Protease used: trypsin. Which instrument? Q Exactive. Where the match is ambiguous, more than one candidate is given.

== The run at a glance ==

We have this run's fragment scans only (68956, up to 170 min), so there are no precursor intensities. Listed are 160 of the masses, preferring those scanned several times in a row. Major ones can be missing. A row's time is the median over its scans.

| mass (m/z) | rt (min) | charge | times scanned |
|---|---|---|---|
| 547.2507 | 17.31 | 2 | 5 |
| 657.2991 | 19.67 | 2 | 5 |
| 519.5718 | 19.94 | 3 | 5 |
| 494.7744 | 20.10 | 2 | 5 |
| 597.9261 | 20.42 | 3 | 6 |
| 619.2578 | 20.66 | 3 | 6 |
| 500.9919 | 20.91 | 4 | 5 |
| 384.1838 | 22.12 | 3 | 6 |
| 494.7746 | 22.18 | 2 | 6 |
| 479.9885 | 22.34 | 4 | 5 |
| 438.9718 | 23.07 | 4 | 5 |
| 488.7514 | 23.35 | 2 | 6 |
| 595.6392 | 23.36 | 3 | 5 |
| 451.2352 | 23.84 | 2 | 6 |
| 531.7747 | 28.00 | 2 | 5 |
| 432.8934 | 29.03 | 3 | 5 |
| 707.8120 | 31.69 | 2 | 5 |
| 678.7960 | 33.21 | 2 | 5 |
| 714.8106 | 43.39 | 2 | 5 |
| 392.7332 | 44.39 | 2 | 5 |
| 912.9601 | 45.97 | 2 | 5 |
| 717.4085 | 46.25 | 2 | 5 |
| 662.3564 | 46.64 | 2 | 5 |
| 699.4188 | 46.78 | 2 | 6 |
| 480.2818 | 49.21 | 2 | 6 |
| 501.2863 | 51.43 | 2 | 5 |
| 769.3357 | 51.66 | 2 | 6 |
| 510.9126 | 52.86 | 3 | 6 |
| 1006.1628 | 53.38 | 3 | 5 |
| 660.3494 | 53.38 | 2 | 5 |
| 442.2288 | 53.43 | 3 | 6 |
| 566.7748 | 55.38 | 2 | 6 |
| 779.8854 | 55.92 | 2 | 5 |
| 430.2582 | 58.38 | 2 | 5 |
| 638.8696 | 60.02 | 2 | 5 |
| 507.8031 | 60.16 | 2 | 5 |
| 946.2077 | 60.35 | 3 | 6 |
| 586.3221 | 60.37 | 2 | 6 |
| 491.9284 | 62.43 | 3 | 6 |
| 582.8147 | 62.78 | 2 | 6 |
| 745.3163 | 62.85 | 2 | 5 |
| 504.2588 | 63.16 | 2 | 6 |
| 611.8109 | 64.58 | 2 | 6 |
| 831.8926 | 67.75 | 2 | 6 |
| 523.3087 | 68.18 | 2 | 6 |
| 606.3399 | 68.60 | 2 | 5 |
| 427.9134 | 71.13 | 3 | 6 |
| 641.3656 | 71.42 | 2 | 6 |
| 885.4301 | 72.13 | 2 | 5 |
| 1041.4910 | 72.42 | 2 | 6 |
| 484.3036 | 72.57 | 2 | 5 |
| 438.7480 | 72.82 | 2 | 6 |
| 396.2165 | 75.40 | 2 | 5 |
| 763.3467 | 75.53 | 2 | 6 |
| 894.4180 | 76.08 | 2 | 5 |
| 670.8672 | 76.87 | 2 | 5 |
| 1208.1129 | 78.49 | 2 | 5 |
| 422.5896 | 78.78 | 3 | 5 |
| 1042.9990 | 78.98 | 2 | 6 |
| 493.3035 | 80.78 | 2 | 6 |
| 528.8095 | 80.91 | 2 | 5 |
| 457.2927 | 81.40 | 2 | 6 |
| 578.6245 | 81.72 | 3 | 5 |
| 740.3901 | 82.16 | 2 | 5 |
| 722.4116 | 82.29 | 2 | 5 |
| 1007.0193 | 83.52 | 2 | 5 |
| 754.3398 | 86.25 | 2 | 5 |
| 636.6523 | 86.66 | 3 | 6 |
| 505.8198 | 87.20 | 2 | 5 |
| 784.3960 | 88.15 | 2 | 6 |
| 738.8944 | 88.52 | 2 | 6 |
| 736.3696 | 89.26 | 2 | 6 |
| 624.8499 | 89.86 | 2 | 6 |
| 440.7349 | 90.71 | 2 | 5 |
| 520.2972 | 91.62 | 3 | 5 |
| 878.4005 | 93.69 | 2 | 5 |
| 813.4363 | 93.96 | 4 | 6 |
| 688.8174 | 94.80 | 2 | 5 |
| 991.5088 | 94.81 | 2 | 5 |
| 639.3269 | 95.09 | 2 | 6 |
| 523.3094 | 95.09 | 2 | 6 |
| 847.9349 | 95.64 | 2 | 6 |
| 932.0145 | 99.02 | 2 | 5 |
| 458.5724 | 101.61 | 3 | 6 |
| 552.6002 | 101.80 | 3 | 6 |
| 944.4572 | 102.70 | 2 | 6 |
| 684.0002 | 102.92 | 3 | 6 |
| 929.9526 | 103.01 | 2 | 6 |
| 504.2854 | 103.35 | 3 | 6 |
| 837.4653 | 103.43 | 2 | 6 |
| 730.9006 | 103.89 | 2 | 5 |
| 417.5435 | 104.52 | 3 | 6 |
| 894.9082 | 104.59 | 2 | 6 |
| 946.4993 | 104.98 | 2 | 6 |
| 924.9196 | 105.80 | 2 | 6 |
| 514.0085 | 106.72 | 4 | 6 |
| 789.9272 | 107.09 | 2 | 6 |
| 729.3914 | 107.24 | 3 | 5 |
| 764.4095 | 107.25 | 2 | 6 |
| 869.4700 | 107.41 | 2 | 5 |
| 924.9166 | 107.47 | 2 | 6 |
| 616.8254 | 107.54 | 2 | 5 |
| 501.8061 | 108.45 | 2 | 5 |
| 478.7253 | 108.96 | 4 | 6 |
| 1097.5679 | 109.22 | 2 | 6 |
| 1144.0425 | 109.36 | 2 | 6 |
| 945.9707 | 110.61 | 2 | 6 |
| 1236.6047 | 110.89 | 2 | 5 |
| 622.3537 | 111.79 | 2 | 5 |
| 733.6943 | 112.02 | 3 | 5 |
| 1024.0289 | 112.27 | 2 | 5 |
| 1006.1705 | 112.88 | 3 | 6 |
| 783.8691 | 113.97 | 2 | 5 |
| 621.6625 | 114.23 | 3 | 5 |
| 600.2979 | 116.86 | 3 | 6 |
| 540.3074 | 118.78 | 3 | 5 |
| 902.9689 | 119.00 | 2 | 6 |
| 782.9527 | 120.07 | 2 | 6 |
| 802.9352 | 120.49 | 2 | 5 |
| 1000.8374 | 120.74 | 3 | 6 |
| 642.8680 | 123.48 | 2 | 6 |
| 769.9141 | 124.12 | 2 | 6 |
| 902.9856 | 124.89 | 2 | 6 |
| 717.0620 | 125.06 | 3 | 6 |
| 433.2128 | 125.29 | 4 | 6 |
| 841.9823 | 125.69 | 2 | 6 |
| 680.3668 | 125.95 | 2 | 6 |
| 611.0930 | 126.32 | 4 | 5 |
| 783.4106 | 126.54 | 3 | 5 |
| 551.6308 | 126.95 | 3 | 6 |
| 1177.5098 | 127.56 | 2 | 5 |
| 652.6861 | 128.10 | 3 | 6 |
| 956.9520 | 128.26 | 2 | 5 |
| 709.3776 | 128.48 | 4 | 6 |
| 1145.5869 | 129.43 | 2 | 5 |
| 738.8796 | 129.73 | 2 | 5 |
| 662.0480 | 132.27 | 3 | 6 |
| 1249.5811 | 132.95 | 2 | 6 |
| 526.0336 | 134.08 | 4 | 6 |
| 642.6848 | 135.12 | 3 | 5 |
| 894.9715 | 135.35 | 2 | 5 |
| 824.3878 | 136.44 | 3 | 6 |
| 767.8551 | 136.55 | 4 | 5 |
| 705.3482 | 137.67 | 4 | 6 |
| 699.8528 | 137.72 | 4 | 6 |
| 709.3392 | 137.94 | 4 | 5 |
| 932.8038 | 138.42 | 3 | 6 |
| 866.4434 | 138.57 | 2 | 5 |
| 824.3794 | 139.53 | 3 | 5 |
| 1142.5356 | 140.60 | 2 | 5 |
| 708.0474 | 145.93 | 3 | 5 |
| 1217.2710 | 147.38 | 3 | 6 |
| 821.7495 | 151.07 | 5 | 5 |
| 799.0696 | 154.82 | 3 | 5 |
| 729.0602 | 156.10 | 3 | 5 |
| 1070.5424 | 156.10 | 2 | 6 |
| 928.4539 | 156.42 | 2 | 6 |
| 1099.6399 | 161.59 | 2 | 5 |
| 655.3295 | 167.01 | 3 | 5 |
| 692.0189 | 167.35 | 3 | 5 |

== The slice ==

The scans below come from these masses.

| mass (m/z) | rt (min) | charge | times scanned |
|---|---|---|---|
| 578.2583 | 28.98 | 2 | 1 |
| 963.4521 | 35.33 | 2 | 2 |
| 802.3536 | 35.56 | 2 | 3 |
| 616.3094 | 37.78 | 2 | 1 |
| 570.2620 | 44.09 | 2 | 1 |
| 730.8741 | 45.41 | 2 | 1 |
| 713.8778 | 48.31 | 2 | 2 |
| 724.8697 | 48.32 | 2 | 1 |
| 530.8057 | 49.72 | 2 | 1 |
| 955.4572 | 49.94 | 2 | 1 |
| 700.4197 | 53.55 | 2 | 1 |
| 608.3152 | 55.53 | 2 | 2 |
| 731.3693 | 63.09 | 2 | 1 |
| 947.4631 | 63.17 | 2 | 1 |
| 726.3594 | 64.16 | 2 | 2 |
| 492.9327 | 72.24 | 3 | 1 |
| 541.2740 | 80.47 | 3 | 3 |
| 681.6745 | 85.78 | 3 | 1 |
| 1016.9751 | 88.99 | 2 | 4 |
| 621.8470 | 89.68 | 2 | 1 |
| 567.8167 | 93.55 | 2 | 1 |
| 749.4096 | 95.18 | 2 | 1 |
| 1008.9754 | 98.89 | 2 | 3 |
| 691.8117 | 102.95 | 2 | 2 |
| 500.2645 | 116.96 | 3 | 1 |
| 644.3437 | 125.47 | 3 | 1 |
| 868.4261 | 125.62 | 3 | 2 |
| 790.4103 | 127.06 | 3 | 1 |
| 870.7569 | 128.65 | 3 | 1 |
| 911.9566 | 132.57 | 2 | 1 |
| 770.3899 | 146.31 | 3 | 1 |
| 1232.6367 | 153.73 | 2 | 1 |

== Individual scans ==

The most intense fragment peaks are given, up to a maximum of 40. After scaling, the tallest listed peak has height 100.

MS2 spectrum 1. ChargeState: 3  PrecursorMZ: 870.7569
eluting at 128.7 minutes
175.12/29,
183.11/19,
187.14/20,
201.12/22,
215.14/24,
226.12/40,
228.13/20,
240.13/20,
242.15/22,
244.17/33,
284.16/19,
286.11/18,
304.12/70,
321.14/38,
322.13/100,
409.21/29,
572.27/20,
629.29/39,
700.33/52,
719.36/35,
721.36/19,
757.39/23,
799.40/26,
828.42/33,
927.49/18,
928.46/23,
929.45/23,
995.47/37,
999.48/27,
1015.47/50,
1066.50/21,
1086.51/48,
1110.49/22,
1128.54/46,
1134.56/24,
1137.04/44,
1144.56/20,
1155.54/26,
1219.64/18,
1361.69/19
Match: no confident match

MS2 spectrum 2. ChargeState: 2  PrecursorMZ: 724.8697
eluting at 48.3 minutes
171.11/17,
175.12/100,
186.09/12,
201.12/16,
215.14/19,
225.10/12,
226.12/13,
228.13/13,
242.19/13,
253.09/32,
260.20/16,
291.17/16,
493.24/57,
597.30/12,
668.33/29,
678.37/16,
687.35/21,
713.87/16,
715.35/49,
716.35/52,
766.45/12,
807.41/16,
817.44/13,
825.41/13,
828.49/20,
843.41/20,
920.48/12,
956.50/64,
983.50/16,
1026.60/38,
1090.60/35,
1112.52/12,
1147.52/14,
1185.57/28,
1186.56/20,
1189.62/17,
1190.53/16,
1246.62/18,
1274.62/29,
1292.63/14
Match: IKNDIQPWQER with a sodium ion in place of a proton (+21.982 Da) (unlocalised)
Chance of being right: 90%
Ions assigned:
175.12  y1
715.35  y5
843.41  y6
956.50  y7
668.33  y10 2+
242.19  b2
493.24  b4
1274.62  b10
1190.53  y9-NH3
1246.62  a10
716.35  prec-NH3 2+
226.12  int QP

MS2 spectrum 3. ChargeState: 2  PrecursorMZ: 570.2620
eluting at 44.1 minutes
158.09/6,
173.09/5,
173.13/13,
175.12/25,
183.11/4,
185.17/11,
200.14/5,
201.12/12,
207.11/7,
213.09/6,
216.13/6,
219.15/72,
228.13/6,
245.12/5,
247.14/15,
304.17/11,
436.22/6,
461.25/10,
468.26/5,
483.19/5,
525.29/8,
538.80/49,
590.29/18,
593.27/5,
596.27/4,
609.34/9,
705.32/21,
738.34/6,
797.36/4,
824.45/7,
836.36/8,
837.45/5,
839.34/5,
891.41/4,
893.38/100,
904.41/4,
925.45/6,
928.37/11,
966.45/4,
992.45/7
Match: FVGMDETGQR
Chance of being right: 99%
Ions assigned:
175.12  y1
461.25  y4
590.29  y5
705.32  y6
836.36  y7
893.38  y8
992.45  y9
247.14  b2
304.17  b3
158.09  y1-NH3
219.15  a2

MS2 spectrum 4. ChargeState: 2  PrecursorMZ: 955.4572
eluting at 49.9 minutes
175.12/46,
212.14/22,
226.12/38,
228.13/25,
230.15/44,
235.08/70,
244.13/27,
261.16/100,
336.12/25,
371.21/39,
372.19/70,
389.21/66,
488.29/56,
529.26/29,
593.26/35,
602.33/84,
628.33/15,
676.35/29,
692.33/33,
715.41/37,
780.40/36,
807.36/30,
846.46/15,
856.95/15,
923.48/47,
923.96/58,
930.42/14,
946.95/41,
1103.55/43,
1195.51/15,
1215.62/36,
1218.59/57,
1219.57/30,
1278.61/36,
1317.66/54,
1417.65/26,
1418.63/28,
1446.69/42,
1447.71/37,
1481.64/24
Match: M[Oxidation]STKEVDEQMLNVQNK
Chance of being right: 70%
Alternative assignments: M[Oxidation]STKEVDEQMINVQNK (prob. 30%)
Ions assigned (top candidate):
261.16  y2
389.21  y3
488.29  y4
602.33  y5
715.41  y6
846.46  y7
1103.55  y9
1218.59  y10
1317.66  y11
1446.69  y12
235.08  b2
336.12  b3
593.26  b5
692.33  b6
807.36  b7
1195.51  b10
244.13  y2-NH3
371.21  y3-H2O
372.19  y3-NH3
529.26  b5-CH4SO
628.33  b6-CH4SO
946.95  prec-NH3 2+
212.14  int TK-H2O
228.13  int LN
230.15  int TK

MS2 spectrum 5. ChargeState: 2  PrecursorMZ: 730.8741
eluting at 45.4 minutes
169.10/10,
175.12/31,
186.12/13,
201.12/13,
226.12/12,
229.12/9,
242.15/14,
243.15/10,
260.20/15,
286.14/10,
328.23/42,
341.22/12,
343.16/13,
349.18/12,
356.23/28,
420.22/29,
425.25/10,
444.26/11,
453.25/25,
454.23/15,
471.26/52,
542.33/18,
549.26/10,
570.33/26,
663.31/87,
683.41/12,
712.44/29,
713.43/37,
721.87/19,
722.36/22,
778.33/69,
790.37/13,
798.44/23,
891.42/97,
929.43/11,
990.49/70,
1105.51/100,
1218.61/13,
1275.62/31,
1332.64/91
Match: KGGIDVIDNEASSR
Chance of being right: 99%
Ions assigned:
175.12  y1
349.18  y3
420.22  y4
549.26  y5
663.31  y6
778.33  y7
891.42  y8
990.49  y9
1105.51  y10
1218.61  y11
1275.62  y12
1332.64  y13
186.12  b2
243.15  b3
356.23  b4
471.26  b5
570.33  b6
683.41  b7
798.44  b8
169.10  b2-NH3
226.12  b3-NH3
453.25  b5-H2O
454.23  b5-NH3
328.23  a4
542.33  a6
721.87  prec-H2O 2+
722.36  prec-NH3 2+
201.12  int ID-CO
229.12  int ID
286.14  int GID
343.16  int IDN

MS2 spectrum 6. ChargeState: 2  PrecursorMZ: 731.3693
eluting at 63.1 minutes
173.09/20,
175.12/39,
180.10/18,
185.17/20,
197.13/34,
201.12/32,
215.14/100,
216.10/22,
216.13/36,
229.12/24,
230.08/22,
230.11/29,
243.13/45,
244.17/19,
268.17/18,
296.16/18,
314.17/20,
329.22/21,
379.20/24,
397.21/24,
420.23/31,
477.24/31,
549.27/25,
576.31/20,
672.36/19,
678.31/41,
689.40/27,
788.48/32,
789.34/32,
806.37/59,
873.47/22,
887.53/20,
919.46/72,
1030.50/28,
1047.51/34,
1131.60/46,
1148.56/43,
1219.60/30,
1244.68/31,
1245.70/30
Match: ELATQIQEEC[Carbamidomethyl]IK
Chance of being right: 99%
Ions assigned:
420.23  y3
549.27  y4
678.31  y5
806.37  y6
919.46  y7
1047.51  y8
1148.56  y9
1219.60  y10
243.13  b2
314.17  b3
789.34  y6-NH3
1030.50  y8-NH3
296.16  b3-H2O
397.21  b4-H2O
215.14  a2
173.09  int AT
230.11  int TQ
Probably co-isolated: SKIDEVVLVGGSTR (2+, m/z 730.41): y1 175.12, b2 216.13, b3 329.22, y5 477.24, y6 576.31, b6 672.36, y7 689.40, y9 887.53, y11 1131.60, y12 1244.68

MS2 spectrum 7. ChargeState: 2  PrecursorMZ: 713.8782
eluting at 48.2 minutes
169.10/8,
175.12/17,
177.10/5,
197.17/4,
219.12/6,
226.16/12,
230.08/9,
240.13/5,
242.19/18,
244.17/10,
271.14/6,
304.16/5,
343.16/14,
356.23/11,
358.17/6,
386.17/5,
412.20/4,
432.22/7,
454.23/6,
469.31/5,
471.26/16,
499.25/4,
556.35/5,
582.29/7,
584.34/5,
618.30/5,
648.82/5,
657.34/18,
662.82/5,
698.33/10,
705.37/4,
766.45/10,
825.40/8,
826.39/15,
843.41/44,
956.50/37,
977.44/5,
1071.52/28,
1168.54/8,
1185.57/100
Relative to scan 2, the neutral mass is about 21.98 Da lighter. The peaks in common include scan 2's b2, y1, y6 and y7. Moved by the same mass, divided by the ion's charge: that scan's b4 to 471.26, y10 2+ to 657.34.
Match: IKNDIQPWQER
Chance of being right: 99%
Ions assigned:
175.12  y1
304.16  y2
432.22  y3
618.30  y4
843.41  y6
956.50  y7
1071.52  y8
1185.57  y9
657.34  y10 2+
242.19  b2
356.23  b3
471.26  b4
584.34  b5
698.33  y5-NH3
825.40  y6-H2O
826.39  y6-NH3
1168.54  y9-NH3
648.82  y10-NH3 2+
454.23  b4-NH3
556.35  a5
705.37  prec-NH3 2+
230.08  int ND
343.16  int NDI
358.17  int KND
412.20  int QPW

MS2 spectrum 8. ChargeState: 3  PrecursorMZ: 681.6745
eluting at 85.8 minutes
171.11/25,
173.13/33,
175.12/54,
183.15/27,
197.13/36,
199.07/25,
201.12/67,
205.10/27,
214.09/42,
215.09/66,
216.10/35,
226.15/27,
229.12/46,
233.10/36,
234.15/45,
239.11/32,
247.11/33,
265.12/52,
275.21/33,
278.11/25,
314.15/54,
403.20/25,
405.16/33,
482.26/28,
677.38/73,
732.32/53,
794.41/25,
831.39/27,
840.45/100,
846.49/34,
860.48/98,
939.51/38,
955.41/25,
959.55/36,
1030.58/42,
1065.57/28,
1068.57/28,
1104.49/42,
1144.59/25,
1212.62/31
Match: VPFC[Carbamidomethyl]PMVGSEVYSSEVKK
Chance of being right: 90%
Ions assigned:
275.21  y2
677.38  y6
840.45  y7
939.51  y8
1068.57  y9
1212.62  y11
197.13  b2
732.32  b6
831.39  b7
1104.49  b10
405.16  int PFC[Carbamidomethyl]

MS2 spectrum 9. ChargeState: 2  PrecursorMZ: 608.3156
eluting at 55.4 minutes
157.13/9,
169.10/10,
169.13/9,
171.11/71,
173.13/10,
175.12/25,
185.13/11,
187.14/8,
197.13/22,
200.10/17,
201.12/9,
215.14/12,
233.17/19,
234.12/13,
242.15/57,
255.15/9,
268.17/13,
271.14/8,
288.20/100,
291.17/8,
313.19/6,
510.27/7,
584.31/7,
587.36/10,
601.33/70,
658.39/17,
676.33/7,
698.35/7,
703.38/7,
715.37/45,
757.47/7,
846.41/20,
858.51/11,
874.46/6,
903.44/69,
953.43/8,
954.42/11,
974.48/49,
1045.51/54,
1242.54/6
Match: AVAAGMNPTD[Methyl]VR
Chance of being right: 80%
Ions assigned:
175.12  y1
601.33  y5
715.37  y6
846.41  y7
903.44  y8
974.48  y9
1045.51  y10
171.11  b2
242.15  b3
313.19  b4
584.31  y5-NH3
698.35  y6-NH3
200.10  int AAG

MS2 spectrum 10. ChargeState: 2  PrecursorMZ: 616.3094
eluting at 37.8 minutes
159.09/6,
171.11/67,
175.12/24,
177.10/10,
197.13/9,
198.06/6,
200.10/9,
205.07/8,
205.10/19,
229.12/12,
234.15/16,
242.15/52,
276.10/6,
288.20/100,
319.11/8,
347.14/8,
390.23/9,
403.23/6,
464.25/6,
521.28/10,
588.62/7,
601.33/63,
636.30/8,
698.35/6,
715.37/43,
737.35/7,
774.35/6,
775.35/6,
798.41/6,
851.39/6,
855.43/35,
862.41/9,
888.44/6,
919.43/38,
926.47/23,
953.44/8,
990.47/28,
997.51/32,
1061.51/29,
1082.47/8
Match: AVAAGM[Oxidation]NPTD[Methyl]VR
Chance of being right: 80%
Ions assigned:
175.12  y1
403.23  y3
601.33  y5
715.37  y6
862.41  y7
919.43  y8
990.47  y9
1061.51  y10
171.11  b2
242.15  b3
698.35  y6-NH3
798.41  y7-CH4SO
855.43  y8-CH4SO
926.47  y9-CH4SO
997.51  y10-CH4SO
200.10  int AAG
205.07  int GM[Oxidation]
229.12  int D[Methyl]V
276.10  int AGM[Oxidation]
319.11  int GM[Oxidation]N
347.14  int AAGM[Oxidation]

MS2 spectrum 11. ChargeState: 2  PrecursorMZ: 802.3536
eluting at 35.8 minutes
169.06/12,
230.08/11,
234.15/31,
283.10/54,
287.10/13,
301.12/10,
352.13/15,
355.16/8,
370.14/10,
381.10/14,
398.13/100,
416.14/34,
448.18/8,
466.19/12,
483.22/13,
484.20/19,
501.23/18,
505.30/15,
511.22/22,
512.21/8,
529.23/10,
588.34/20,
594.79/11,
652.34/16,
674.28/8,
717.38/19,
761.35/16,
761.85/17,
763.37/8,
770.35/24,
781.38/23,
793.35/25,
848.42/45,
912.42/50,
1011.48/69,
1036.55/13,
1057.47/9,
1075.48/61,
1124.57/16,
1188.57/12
Match: EGNDLYMEM[Oxidation]KE[Methyl]SK
Chance of being right: 50%
Alternative assignments: EGNDLYMEM[Oxidation]K[Methyl]ESK (prob. 40%)
Ions assigned (top candidate):
234.15  y2
505.30  y4
652.34  y5
781.38  y6
912.42  y7
1075.48  y8
1188.57  y9
594.79  y9 2+
301.12  b3
416.14  b4
529.23  b5
588.34  y5-CH4SO
717.38  y6-CH4SO
763.37  y6-H2O
848.42  y7-CH4SO
1011.48  y8-CH4SO
1057.47  y8-H2O
1124.57  y9-CH4SO
169.06  b2-H2O
283.10  b3-H2O
398.13  b4-H2O
511.22  b5-H2O
674.28  b6-H2O
501.23  a5
770.35  prec-CH4SO 2+
793.35  prec-H2O 2+
230.08  int ND
287.10  int GND

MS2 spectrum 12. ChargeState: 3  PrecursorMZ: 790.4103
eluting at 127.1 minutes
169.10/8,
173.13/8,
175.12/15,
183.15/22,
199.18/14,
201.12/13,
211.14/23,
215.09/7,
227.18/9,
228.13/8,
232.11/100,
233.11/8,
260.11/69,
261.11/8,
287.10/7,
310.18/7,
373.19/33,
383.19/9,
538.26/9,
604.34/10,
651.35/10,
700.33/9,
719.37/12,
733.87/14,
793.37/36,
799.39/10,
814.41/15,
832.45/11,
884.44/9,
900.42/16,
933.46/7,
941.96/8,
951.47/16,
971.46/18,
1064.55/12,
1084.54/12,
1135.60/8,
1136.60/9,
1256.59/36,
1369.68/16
Match: unassigned

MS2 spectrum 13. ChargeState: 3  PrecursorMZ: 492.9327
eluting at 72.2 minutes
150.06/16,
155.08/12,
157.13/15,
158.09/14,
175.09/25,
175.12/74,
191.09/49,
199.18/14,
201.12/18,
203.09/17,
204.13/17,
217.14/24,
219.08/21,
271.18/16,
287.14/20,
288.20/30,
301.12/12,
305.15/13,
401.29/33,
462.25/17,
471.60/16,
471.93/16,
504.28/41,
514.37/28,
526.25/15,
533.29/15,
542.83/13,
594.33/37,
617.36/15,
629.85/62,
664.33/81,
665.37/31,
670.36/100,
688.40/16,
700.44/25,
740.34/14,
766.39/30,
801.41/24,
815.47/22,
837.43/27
Match: M[Oxidation]AACLRDGEIILR
Chance of being right: 99%
Ions assigned:
175.12  y1
288.20  y2
401.29  y3
514.37  y4
700.44  y6
815.47  y7
542.83  y9 2+
594.33  y10 2+
629.85  y11 2+
665.37  y12 2+
219.08  b2
158.09  y1-NH3
271.18  y2-NH3
155.08  b2-CH4SO
191.09  a2
471.60  prec-CH4SO 3+
471.93  prec-CH4SO 3+ M+1

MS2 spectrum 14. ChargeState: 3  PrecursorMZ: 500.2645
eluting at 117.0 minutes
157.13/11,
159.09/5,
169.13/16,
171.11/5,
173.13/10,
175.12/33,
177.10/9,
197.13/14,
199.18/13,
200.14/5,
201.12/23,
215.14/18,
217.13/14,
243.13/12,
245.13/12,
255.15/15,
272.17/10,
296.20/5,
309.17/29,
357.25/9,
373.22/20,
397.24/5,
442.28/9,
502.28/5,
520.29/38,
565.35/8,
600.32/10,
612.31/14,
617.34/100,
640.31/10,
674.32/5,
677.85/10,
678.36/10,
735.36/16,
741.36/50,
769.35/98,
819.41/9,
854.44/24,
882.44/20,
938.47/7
Match: GSGFVAVEIPFTPR and a sodium ion in place of a proton (+21.982 Da), position not fixed by the fragments
Chance of being right: 90%
Ions assigned:
175.12  y1
272.17  y2
373.22  y3
520.29  y4
617.34  y5
309.17  y5 2+
677.85  y12 2+
769.35  b8
882.44  b9
255.15  y2-NH3
502.28  y4-H2O
600.32  b7-H2O
741.36  a8
854.44  a9
171.11  int VA
217.13  int PF-CO
245.13  int PF
678.36  y12 2+ M+1

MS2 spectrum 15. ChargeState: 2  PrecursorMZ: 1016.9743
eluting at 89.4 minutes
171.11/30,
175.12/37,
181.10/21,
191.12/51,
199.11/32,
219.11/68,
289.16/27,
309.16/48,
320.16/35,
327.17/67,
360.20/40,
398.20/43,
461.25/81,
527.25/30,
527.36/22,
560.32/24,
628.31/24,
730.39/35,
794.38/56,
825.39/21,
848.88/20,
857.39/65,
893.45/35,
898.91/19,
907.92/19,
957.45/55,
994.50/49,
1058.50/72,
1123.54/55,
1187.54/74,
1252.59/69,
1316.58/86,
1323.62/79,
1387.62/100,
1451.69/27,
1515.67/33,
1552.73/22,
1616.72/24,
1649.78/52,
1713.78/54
Match: AFTPTQAEETYSM[Oxidation]VTANR
Chance of being right: 99%
Ions assigned:
175.12  y1
289.16  y2
360.20  y3
461.25  y4
560.32  y5
794.38  y7
957.45  y8
1058.50  y9
1187.54  y10
1316.58  y11
1387.62  y12
1515.67  y13
1616.72  y14
1713.78  y15
857.39  y15 2+
907.92  y16 2+
219.11  b2
320.16  b3
730.39  y7-CH4SO
893.45  y8-CH4SO
994.50  y9-CH4SO
1123.54  y10-CH4SO
1252.59  y11-CH4SO
1323.62  y12-CH4SO
1451.69  y13-CH4SO
1552.73  y14-CH4SO
1649.78  y15-CH4SO
825.39  y15-CH4SO 2+
848.88  y15-NH3 2+
898.91  y16-H2O 2+
628.31  b6-H2O
191.12  a2
171.11  int TP-CO
181.10  int TP-H2O
199.11  int TP
309.16  int PTQ-H2O
327.17  int PTQ
398.20  int PTQA
527.25  int PTQAE

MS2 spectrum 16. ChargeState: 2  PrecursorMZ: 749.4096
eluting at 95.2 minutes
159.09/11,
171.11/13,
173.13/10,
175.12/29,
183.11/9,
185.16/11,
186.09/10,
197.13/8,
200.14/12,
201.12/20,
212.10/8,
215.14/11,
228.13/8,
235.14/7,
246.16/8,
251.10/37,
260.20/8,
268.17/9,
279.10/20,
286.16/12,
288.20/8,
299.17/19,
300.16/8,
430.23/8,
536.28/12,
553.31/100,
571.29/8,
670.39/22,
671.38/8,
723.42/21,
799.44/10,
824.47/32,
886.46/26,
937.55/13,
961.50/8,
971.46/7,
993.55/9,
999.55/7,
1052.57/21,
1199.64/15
Match: LGQFDITGIPP[Oxidation]APR
Chance of being right: 25%
Alternative assignments: LGQFDITGIPPAP[Oxidation]R (prob. 25%); LGQFDITGIP[Oxidation]PAPR (prob. 25%)
Ions assigned (top candidate):
175.12  y1
553.31  y5
723.42  y7
824.47  y8
937.55  y9
1052.57  y10
1199.64  y11
171.11  b2
299.17  b3
536.28  y5-NH3
186.09  int GQ
197.13  int IT-H2O
215.14  int IT
268.17  int GIP

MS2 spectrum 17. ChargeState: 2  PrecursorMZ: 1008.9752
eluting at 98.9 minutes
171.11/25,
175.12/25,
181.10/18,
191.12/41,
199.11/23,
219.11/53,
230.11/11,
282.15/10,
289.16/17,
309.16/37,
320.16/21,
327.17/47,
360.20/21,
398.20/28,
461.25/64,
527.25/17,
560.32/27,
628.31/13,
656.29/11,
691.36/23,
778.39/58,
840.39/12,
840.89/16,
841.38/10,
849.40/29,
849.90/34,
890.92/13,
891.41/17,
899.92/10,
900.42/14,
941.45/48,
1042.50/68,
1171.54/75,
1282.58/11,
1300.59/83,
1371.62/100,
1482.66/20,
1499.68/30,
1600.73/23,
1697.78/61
Compared with scan 15, this peptide measures about 16.00 Da lighter. Recurring here: that scan's b2, b3, y1, y2, y3, y4 and y5. Moved by the same mass: that scan's y7 to 778.39, y8 to 941.45, y9 to 1042.50, y10 to 1171.54, y11 to 1300.59.
Match: AFTPTQAEETYSMVTANR
Chance of being right: 99%
Ions assigned:
175.12  y1
289.16  y2
360.20  y3
461.25  y4
560.32  y5
691.36  y6
778.39  y7
941.45  y8
1042.50  y9
1171.54  y10
1300.59  y11
1371.62  y12
1499.68  y13
1600.73  y14
1697.78  y15
849.40  y15 2+
899.92  y16 2+
219.11  b2
320.16  b3
1282.58  y11-H2O
1482.66  y13-NH3
840.39  y15-H2O 2+
840.89  y15-NH3 2+
890.92  y16-H2O 2+
628.31  b6-H2O
191.12  a2
171.11  int TP-CO
181.10  int TP-H2O
199.11  int TP
230.11  int TQ
309.16  int PTQ-H2O
327.17  int PTQ
398.20  int PTQA
527.25  int PTQAE
656.29  int PTQAEE
849.90  y15 2+ M+1
891.41  y16-H2O 2+ M+1
900.42  y16 2+ M+1

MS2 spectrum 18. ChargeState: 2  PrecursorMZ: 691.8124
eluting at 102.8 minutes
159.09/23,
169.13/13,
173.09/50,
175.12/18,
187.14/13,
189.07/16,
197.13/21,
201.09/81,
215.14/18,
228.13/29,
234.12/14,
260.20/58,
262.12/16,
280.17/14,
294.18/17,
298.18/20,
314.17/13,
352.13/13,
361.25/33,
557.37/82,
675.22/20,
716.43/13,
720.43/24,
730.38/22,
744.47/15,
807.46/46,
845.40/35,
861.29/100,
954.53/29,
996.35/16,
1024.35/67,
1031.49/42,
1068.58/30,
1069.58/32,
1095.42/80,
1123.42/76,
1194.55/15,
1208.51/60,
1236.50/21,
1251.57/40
Match: MGYWDADYVIK with a sodium ion in place of a proton (+21.982 Da) (unlocalised)
Chance of being right: 90%
Ions assigned:
260.20  y2
730.38  y6
845.40  y7
1031.49  y8
1194.55  y9
1251.57  y10
189.07  b2
352.13  b3
861.29  b7
1024.35  b8
1123.42  b9
1236.50  b10
996.35  a8
1095.42  a9
1208.51  a10
159.09  immonium W

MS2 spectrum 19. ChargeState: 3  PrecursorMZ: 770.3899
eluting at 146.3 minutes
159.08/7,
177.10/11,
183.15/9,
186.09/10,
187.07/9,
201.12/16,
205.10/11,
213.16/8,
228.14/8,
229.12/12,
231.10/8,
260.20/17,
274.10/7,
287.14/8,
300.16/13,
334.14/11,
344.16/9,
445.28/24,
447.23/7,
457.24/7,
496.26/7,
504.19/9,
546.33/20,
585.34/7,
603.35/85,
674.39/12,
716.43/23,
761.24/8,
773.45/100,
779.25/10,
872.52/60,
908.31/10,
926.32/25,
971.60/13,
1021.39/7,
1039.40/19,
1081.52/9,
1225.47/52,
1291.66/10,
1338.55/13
Match: SGETEDC[Carbamidomethyl]FIADLVVGLGTGQIK
Chance of being right: 99%
Ions assigned:
260.20  y2
445.28  y4
546.33  y5
603.35  y6
716.43  y7
773.45  y8
872.52  y9
971.60  y10
504.19  b5
779.25  b7
926.32  b8
1039.40  b9
1225.47  b11
1338.55  b12
585.34  y6-H2O
761.24  b7-H2O
908.31  b8-H2O
1021.39  b9-H2O
159.08  int GT
186.09  int GQ
187.07  int GE
201.12  int DL-CO
213.16  int LV
228.14  int GLG
229.12  int DL
231.10  int ET
287.14  int TGQ
300.16  int IAD
344.16  int GTGQ
447.23  int FIAD

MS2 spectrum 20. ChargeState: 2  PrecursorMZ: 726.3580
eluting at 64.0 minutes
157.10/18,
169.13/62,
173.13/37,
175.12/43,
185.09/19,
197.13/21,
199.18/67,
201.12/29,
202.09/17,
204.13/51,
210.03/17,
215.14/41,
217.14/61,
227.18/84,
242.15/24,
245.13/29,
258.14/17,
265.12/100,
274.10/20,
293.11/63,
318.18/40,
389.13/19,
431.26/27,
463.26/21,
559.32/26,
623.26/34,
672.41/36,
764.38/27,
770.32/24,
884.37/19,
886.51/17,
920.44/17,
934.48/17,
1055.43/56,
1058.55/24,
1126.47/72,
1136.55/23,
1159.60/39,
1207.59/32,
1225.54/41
Match: ILVAGNNFGC[Carbamidomethyl]GSSR
Chance of being right: 99%
Ions assigned:
175.12  y1
623.26  y6
770.32  y7
884.37  y8
1055.43  y10
1126.47  y11
1225.54  y12
227.18  b2
199.18  a2

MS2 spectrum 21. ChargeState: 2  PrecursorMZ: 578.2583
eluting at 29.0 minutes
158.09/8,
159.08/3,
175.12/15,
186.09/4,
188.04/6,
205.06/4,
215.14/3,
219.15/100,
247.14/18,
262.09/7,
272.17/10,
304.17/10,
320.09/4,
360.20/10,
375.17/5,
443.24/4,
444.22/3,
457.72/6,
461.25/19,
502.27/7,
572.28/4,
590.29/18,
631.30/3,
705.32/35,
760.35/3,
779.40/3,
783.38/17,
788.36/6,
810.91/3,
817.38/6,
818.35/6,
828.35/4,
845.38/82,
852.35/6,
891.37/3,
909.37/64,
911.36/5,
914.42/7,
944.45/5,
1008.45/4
Relative to scan 3, this peptide measures about 15.99 Da heavier. Recurring here: that scan's b2, b3, y1, y4, y5 and y6. Shifted by that mass: scan 3's y7 to 852.35, y8 to 909.37, y9 to 1008.45.
Match: FVGM[Oxidation]DETGQR
Chance of being right: 90%
Ions assigned:
175.12  y1
360.20  y3
461.25  y4
590.29  y5
705.32  y6
852.35  y7
909.37  y8
1008.45  y9
247.14  b2
304.17  b3
158.09  y1-NH3
443.24  y4-H2O
444.22  y4-NH3
572.28  y5-H2O
788.36  y7-CH4SO
845.38  y8-CH4SO
891.37  y8-H2O
944.45  y9-CH4SO
219.15  a2
159.08  int TG
186.09  int GQ
205.06  int GM[Oxidation]
320.09  int GM[Oxidation]D

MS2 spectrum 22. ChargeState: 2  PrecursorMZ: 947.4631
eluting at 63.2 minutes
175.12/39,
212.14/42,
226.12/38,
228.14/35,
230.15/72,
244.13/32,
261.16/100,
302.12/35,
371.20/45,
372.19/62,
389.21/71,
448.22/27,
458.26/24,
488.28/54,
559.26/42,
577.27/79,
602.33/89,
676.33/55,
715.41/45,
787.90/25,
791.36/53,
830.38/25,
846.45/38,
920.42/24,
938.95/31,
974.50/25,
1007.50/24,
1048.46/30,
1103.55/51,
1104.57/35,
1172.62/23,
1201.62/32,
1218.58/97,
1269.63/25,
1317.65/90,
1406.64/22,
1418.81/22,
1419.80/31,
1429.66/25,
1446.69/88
Match: MSTKEVDEQMLNVQNK
Chance of being right: 70%
Alternative assignments: MSTKEVDEQMINVQNK (prob. 30%)
Ions assigned (top candidate):
261.16  y2
389.21  y3
488.28  y4
602.33  y5
715.41  y6
846.45  y7
974.50  y8
1103.55  y9
1218.58  y10
1317.65  y11
1446.69  y12
787.90  y13 2+
448.22  b4
577.27  b5
676.33  b6
791.36  b7
920.42  b8
1048.46  b9
1406.64  b12
244.13  y2-NH3
371.20  y3-H2O
372.19  y3-NH3
1429.66  y12-NH3
302.12  b3-H2O
559.26  b5-H2O
938.95  prec-NH3 2+
212.14  int TK-H2O
228.14  int LN
230.15  int TK

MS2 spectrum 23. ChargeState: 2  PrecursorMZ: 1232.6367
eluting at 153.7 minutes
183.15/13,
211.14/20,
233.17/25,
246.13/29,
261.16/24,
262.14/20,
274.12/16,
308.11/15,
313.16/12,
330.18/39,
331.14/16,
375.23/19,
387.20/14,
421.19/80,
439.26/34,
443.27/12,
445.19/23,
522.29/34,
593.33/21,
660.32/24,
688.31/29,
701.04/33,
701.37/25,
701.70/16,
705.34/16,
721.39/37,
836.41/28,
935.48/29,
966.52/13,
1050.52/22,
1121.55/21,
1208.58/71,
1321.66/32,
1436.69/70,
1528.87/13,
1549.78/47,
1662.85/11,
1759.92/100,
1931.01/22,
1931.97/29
Match: LFC[Carbamidomethyl]IGNPLLDISADVDQAFLDK
Chance of being right: 99%
Ions assigned:
262.14  y2
375.23  y3
522.29  y4
593.33  y5
721.39  y6
836.41  y7
935.48  y8
1050.52  y9
1121.55  y10
1208.58  y11
1321.66  y12
1436.69  y13
1549.78  y14
1662.85  y15
1759.92  y16
1931.01  y18
261.16  b2
421.19  b3
705.34  b6
688.31  b6-NH3
233.17  a2
183.15  int PL-CO
211.14  int PL
246.13  int C[Carbamidomethyl]I-CO
274.12  int C[Carbamidomethyl]I
308.11  int FC[Carbamidomethyl]
331.14  int C[Carbamidomethyl]IG
439.26  int PLLD
445.19  int C[Carbamidomethyl]IGN

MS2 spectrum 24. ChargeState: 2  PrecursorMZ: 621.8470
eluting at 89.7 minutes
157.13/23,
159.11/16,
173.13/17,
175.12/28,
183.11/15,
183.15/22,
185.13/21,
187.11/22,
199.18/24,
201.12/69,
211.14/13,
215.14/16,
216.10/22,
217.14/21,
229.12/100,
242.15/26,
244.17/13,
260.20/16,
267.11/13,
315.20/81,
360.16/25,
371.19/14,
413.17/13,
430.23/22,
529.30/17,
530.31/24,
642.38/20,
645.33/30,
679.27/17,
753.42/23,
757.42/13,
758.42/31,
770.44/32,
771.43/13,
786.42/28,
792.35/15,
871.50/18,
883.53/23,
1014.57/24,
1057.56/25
Match: LAGELIDAVQGR isolated at M+1
Chance of being right: 99%
Ions assigned:
175.12  y1
530.31  y5
645.33  y6
758.42  y7
871.50  y8
1057.56  y10
185.13  b2
242.15  b3
371.19  b4
157.13  a2

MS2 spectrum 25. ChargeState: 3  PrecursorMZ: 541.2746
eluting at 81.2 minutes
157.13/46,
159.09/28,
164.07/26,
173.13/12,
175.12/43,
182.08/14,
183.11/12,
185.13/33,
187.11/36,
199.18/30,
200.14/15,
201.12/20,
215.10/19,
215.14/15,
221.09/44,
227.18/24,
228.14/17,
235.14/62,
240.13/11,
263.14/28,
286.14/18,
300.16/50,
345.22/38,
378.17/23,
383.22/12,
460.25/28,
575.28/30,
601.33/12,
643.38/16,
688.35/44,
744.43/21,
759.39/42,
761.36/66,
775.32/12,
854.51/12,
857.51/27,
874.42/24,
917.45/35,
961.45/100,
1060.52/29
Match: LADVYVSDAFGTAHR
Chance of being right: 99%
Ions assigned:
175.12  y1
383.22  y3
688.35  y6
759.39  y7
874.42  y8
961.45  y9
1060.52  y10
185.13  b2
300.16  b3
157.13  a2
286.14  int ADV
378.17  int DVY

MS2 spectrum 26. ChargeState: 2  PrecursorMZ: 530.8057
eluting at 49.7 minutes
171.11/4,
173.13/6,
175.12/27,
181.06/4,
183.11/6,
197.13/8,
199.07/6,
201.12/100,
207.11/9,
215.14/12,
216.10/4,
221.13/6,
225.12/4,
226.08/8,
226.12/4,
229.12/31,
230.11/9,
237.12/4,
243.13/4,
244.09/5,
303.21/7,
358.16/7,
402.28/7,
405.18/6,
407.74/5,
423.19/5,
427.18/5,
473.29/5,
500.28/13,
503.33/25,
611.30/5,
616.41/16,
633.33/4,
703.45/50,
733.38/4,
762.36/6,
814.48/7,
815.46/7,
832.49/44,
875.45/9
Match: EVESLTKVR
Chance of being right: 95%
Ions assigned:
175.12  y1
402.28  y3
503.33  y4
616.41  y5
703.45  y6
832.49  y7
229.12  b2
358.16  b3
814.48  y7-H2O
815.46  y7-NH3
407.74  y7-H2O 2+
427.18  b4-H2O
201.12  a2
197.13  int LT-H2O
215.14  int LT

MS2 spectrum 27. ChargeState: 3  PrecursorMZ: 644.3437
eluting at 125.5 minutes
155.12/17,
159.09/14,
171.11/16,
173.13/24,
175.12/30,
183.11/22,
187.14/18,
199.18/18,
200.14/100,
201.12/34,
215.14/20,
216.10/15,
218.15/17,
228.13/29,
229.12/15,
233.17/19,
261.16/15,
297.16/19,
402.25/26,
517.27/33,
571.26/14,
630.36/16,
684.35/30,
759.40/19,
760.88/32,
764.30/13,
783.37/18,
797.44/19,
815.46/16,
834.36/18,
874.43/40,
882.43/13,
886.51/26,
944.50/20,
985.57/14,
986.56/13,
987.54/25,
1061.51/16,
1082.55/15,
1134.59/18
Match: KNAPC[Carbamidomethyl]IIFIDEIDAVGR
Chance of being right: 99%
Ions assigned:
175.12  y1
402.25  y4
517.27  y5
630.36  y6
759.40  y7
874.43  y8
1134.59  y10
760.88  y13 2+
571.26  b5
684.35  b6
797.44  b7
944.50  b8
297.16  b3-NH3
228.13  int AVG

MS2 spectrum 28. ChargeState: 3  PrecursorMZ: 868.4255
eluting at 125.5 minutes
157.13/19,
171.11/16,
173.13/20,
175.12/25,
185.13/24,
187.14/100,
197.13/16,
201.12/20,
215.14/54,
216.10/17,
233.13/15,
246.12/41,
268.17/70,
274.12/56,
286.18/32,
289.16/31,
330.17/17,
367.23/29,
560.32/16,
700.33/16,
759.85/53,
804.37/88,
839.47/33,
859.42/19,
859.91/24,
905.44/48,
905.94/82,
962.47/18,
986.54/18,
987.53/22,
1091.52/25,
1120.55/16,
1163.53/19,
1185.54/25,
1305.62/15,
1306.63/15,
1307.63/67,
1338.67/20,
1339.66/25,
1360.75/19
Match: none found

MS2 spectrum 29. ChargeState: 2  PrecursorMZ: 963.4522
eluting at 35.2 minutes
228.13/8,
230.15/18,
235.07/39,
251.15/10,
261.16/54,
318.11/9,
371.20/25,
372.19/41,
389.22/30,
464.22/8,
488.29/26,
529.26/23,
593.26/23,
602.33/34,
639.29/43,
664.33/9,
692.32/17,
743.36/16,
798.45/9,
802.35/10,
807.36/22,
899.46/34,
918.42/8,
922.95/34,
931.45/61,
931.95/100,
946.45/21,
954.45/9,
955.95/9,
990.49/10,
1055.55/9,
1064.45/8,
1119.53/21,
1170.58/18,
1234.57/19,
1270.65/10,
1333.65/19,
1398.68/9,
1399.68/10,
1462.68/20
Match: M[Oxidation]STKEVDEQM[Oxidation]LNVQNK
Chance of being right: 70%
Alternative assignments: M[Oxidation]STKEVDEQM[Oxidation]INVQNK (prob. 30%)
Ions assigned (top candidate):
261.16  y2
389.22  y3
488.29  y4
602.33  y5
990.49  y8
1119.53  y9
1234.57  y10
1333.65  y11
1462.68  y12
235.07  b2
464.22  b4
593.26  b5
692.32  b6
807.36  b7
1064.45  b9
371.20  y3-H2O
372.19  y3-NH3
798.45  y7-CH4SO
1055.55  y9-CH4SO
1170.58  y10-CH4SO
318.11  b3-H2O
529.26  b5-CH4SO
743.36  b7-CH4SO
664.33  a6
931.45  prec-CH4SO 2+
954.45  prec-H2O 2+
228.13  int LN
230.15  int TK
931.95  prec-CH4SO 2+ M+1

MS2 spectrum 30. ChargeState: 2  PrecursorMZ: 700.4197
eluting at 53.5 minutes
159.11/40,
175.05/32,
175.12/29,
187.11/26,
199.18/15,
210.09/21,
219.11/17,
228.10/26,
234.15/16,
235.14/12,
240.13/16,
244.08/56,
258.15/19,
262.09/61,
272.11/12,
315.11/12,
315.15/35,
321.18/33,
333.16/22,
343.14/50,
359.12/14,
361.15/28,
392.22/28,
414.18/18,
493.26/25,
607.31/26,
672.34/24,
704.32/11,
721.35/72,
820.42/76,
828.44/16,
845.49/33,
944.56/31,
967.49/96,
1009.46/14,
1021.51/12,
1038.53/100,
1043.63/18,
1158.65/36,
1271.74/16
Match: KLDVVTNDVLKR
Chance of being right: 90%
Ions assigned:
175.12  y1
845.49  y7
944.56  y8
1043.63  y9
1158.65  y10
1271.74  y11

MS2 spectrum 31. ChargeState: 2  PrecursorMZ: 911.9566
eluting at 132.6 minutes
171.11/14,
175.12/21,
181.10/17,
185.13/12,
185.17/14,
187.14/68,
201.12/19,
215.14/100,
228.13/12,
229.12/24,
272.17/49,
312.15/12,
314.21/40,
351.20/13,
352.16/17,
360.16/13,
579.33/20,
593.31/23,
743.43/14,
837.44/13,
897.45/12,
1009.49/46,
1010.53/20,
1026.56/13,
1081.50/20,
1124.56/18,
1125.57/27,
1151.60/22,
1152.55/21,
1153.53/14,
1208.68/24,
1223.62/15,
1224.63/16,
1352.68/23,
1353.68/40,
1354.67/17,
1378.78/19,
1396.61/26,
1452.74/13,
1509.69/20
Match: TLVLDEADEMLNQGFK
Chance of being right: 99%
Ions assigned:
351.20  y3
593.31  y5
1081.50  y9
1152.55  y10
1396.61  y12
1509.69  y13
215.14  b2
314.21  b3
187.14  a2

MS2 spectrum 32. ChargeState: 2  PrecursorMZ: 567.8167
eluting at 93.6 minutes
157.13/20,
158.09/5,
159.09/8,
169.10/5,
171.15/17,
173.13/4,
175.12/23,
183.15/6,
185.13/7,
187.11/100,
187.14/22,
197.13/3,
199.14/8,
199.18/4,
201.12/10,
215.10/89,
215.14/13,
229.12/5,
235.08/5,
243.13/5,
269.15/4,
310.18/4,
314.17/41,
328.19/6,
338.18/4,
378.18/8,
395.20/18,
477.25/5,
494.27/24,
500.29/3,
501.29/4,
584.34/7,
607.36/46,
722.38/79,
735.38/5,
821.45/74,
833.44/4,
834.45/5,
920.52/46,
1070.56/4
Match: DVVVDIVGYR
Chance of being right: 99%
Ions assigned:
175.12  y1
338.18  y2
395.20  y3
494.27  y4
607.36  y5
722.38  y6
821.45  y7
920.52  y8
215.10  b2
314.17  b3
158.09  y1-NH3
378.18  y3-NH3
477.25  y4-NH3
187.11  a2
171.15  int VV-CO
199.14  int VV
201.12  int DI-CO
229.12  int DI
328.19  int VDI

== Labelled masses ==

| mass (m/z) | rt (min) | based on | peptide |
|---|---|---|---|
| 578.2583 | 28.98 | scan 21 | FVGM[Oxidation]DETGQR |
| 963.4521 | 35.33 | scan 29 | M[Oxidation]STKEVDEQM[Oxidation]LNVQNK (I or L uncertain) |
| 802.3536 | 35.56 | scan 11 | EGNDLYMEM[Oxidation]KE[Methyl]SK (site uncertain) |
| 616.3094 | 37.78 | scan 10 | AVAAGM[Oxidation]NPTD[Methyl]VR (uncertain) |
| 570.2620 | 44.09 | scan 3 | FVGMDETGQR |
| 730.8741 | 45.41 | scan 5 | KGGIDVIDNEASSR |
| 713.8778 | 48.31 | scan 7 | IKNDIQPWQER |
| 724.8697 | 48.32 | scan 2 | IKNDIQPWQER and a sodium ion in place of a proton (+21.982 Da), position not fixed by the fragments |
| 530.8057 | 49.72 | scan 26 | EVESLTKVR |
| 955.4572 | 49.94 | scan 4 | M[Oxidation]STKEVDEQMLNVQNK (I or L uncertain) |
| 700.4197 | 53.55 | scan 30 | KLDVVTNDVLKR |
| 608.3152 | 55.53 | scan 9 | AVAAGMNPTD[Methyl]VR (uncertain) |
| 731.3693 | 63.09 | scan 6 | ELATQIQEEC[Carbamidomethyl]IK |
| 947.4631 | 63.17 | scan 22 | MSTKEVDEQMLNVQNK (I or L uncertain) |
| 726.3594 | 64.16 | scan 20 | ILVAGNNFGC[Carbamidomethyl]GSSR |
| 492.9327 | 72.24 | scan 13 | M[Oxidation]AACLRDGEIILR |
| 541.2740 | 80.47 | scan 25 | LADVYVSDAFGTAHR |
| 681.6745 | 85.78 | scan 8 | VPFC[Carbamidomethyl]PMVGSEVYSSEVKK |
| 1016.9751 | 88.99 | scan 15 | AFTPTQAEETYSM[Oxidation]VTANR |
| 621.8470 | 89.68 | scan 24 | LAGELIDAVQGR isolated at M+1 |
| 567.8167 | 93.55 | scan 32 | DVVVDIVGYR |
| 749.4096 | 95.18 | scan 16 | LGQFDITGIPP[Oxidation]APR (only a guess) |
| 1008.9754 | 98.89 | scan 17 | AFTPTQAEETYSMVTANR |
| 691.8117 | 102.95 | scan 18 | MGYWDADYVIK plus a sodium ion in place of a proton (+21.982 Da), site not determined |
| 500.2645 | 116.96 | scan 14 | GSGFVAVEIPFTPR and a sodium ion in place of a proton (+21.982 Da), position not fixed by the fragments |
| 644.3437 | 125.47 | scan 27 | KNAPC[Carbamidomethyl]IIFIDEIDAVGR |
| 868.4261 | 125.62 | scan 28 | unlabelled |
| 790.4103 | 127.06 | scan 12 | unlabelled |
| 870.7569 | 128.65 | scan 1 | unlabelled |
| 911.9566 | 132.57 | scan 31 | TLVLDEADEMLNQGFK |
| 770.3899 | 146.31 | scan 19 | SGETEDC[Carbamidomethyl]FIADLVVGLGTGQIK |
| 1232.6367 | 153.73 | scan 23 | LFC[Carbamidomethyl]IGNPLLDISADVDQAFLDK |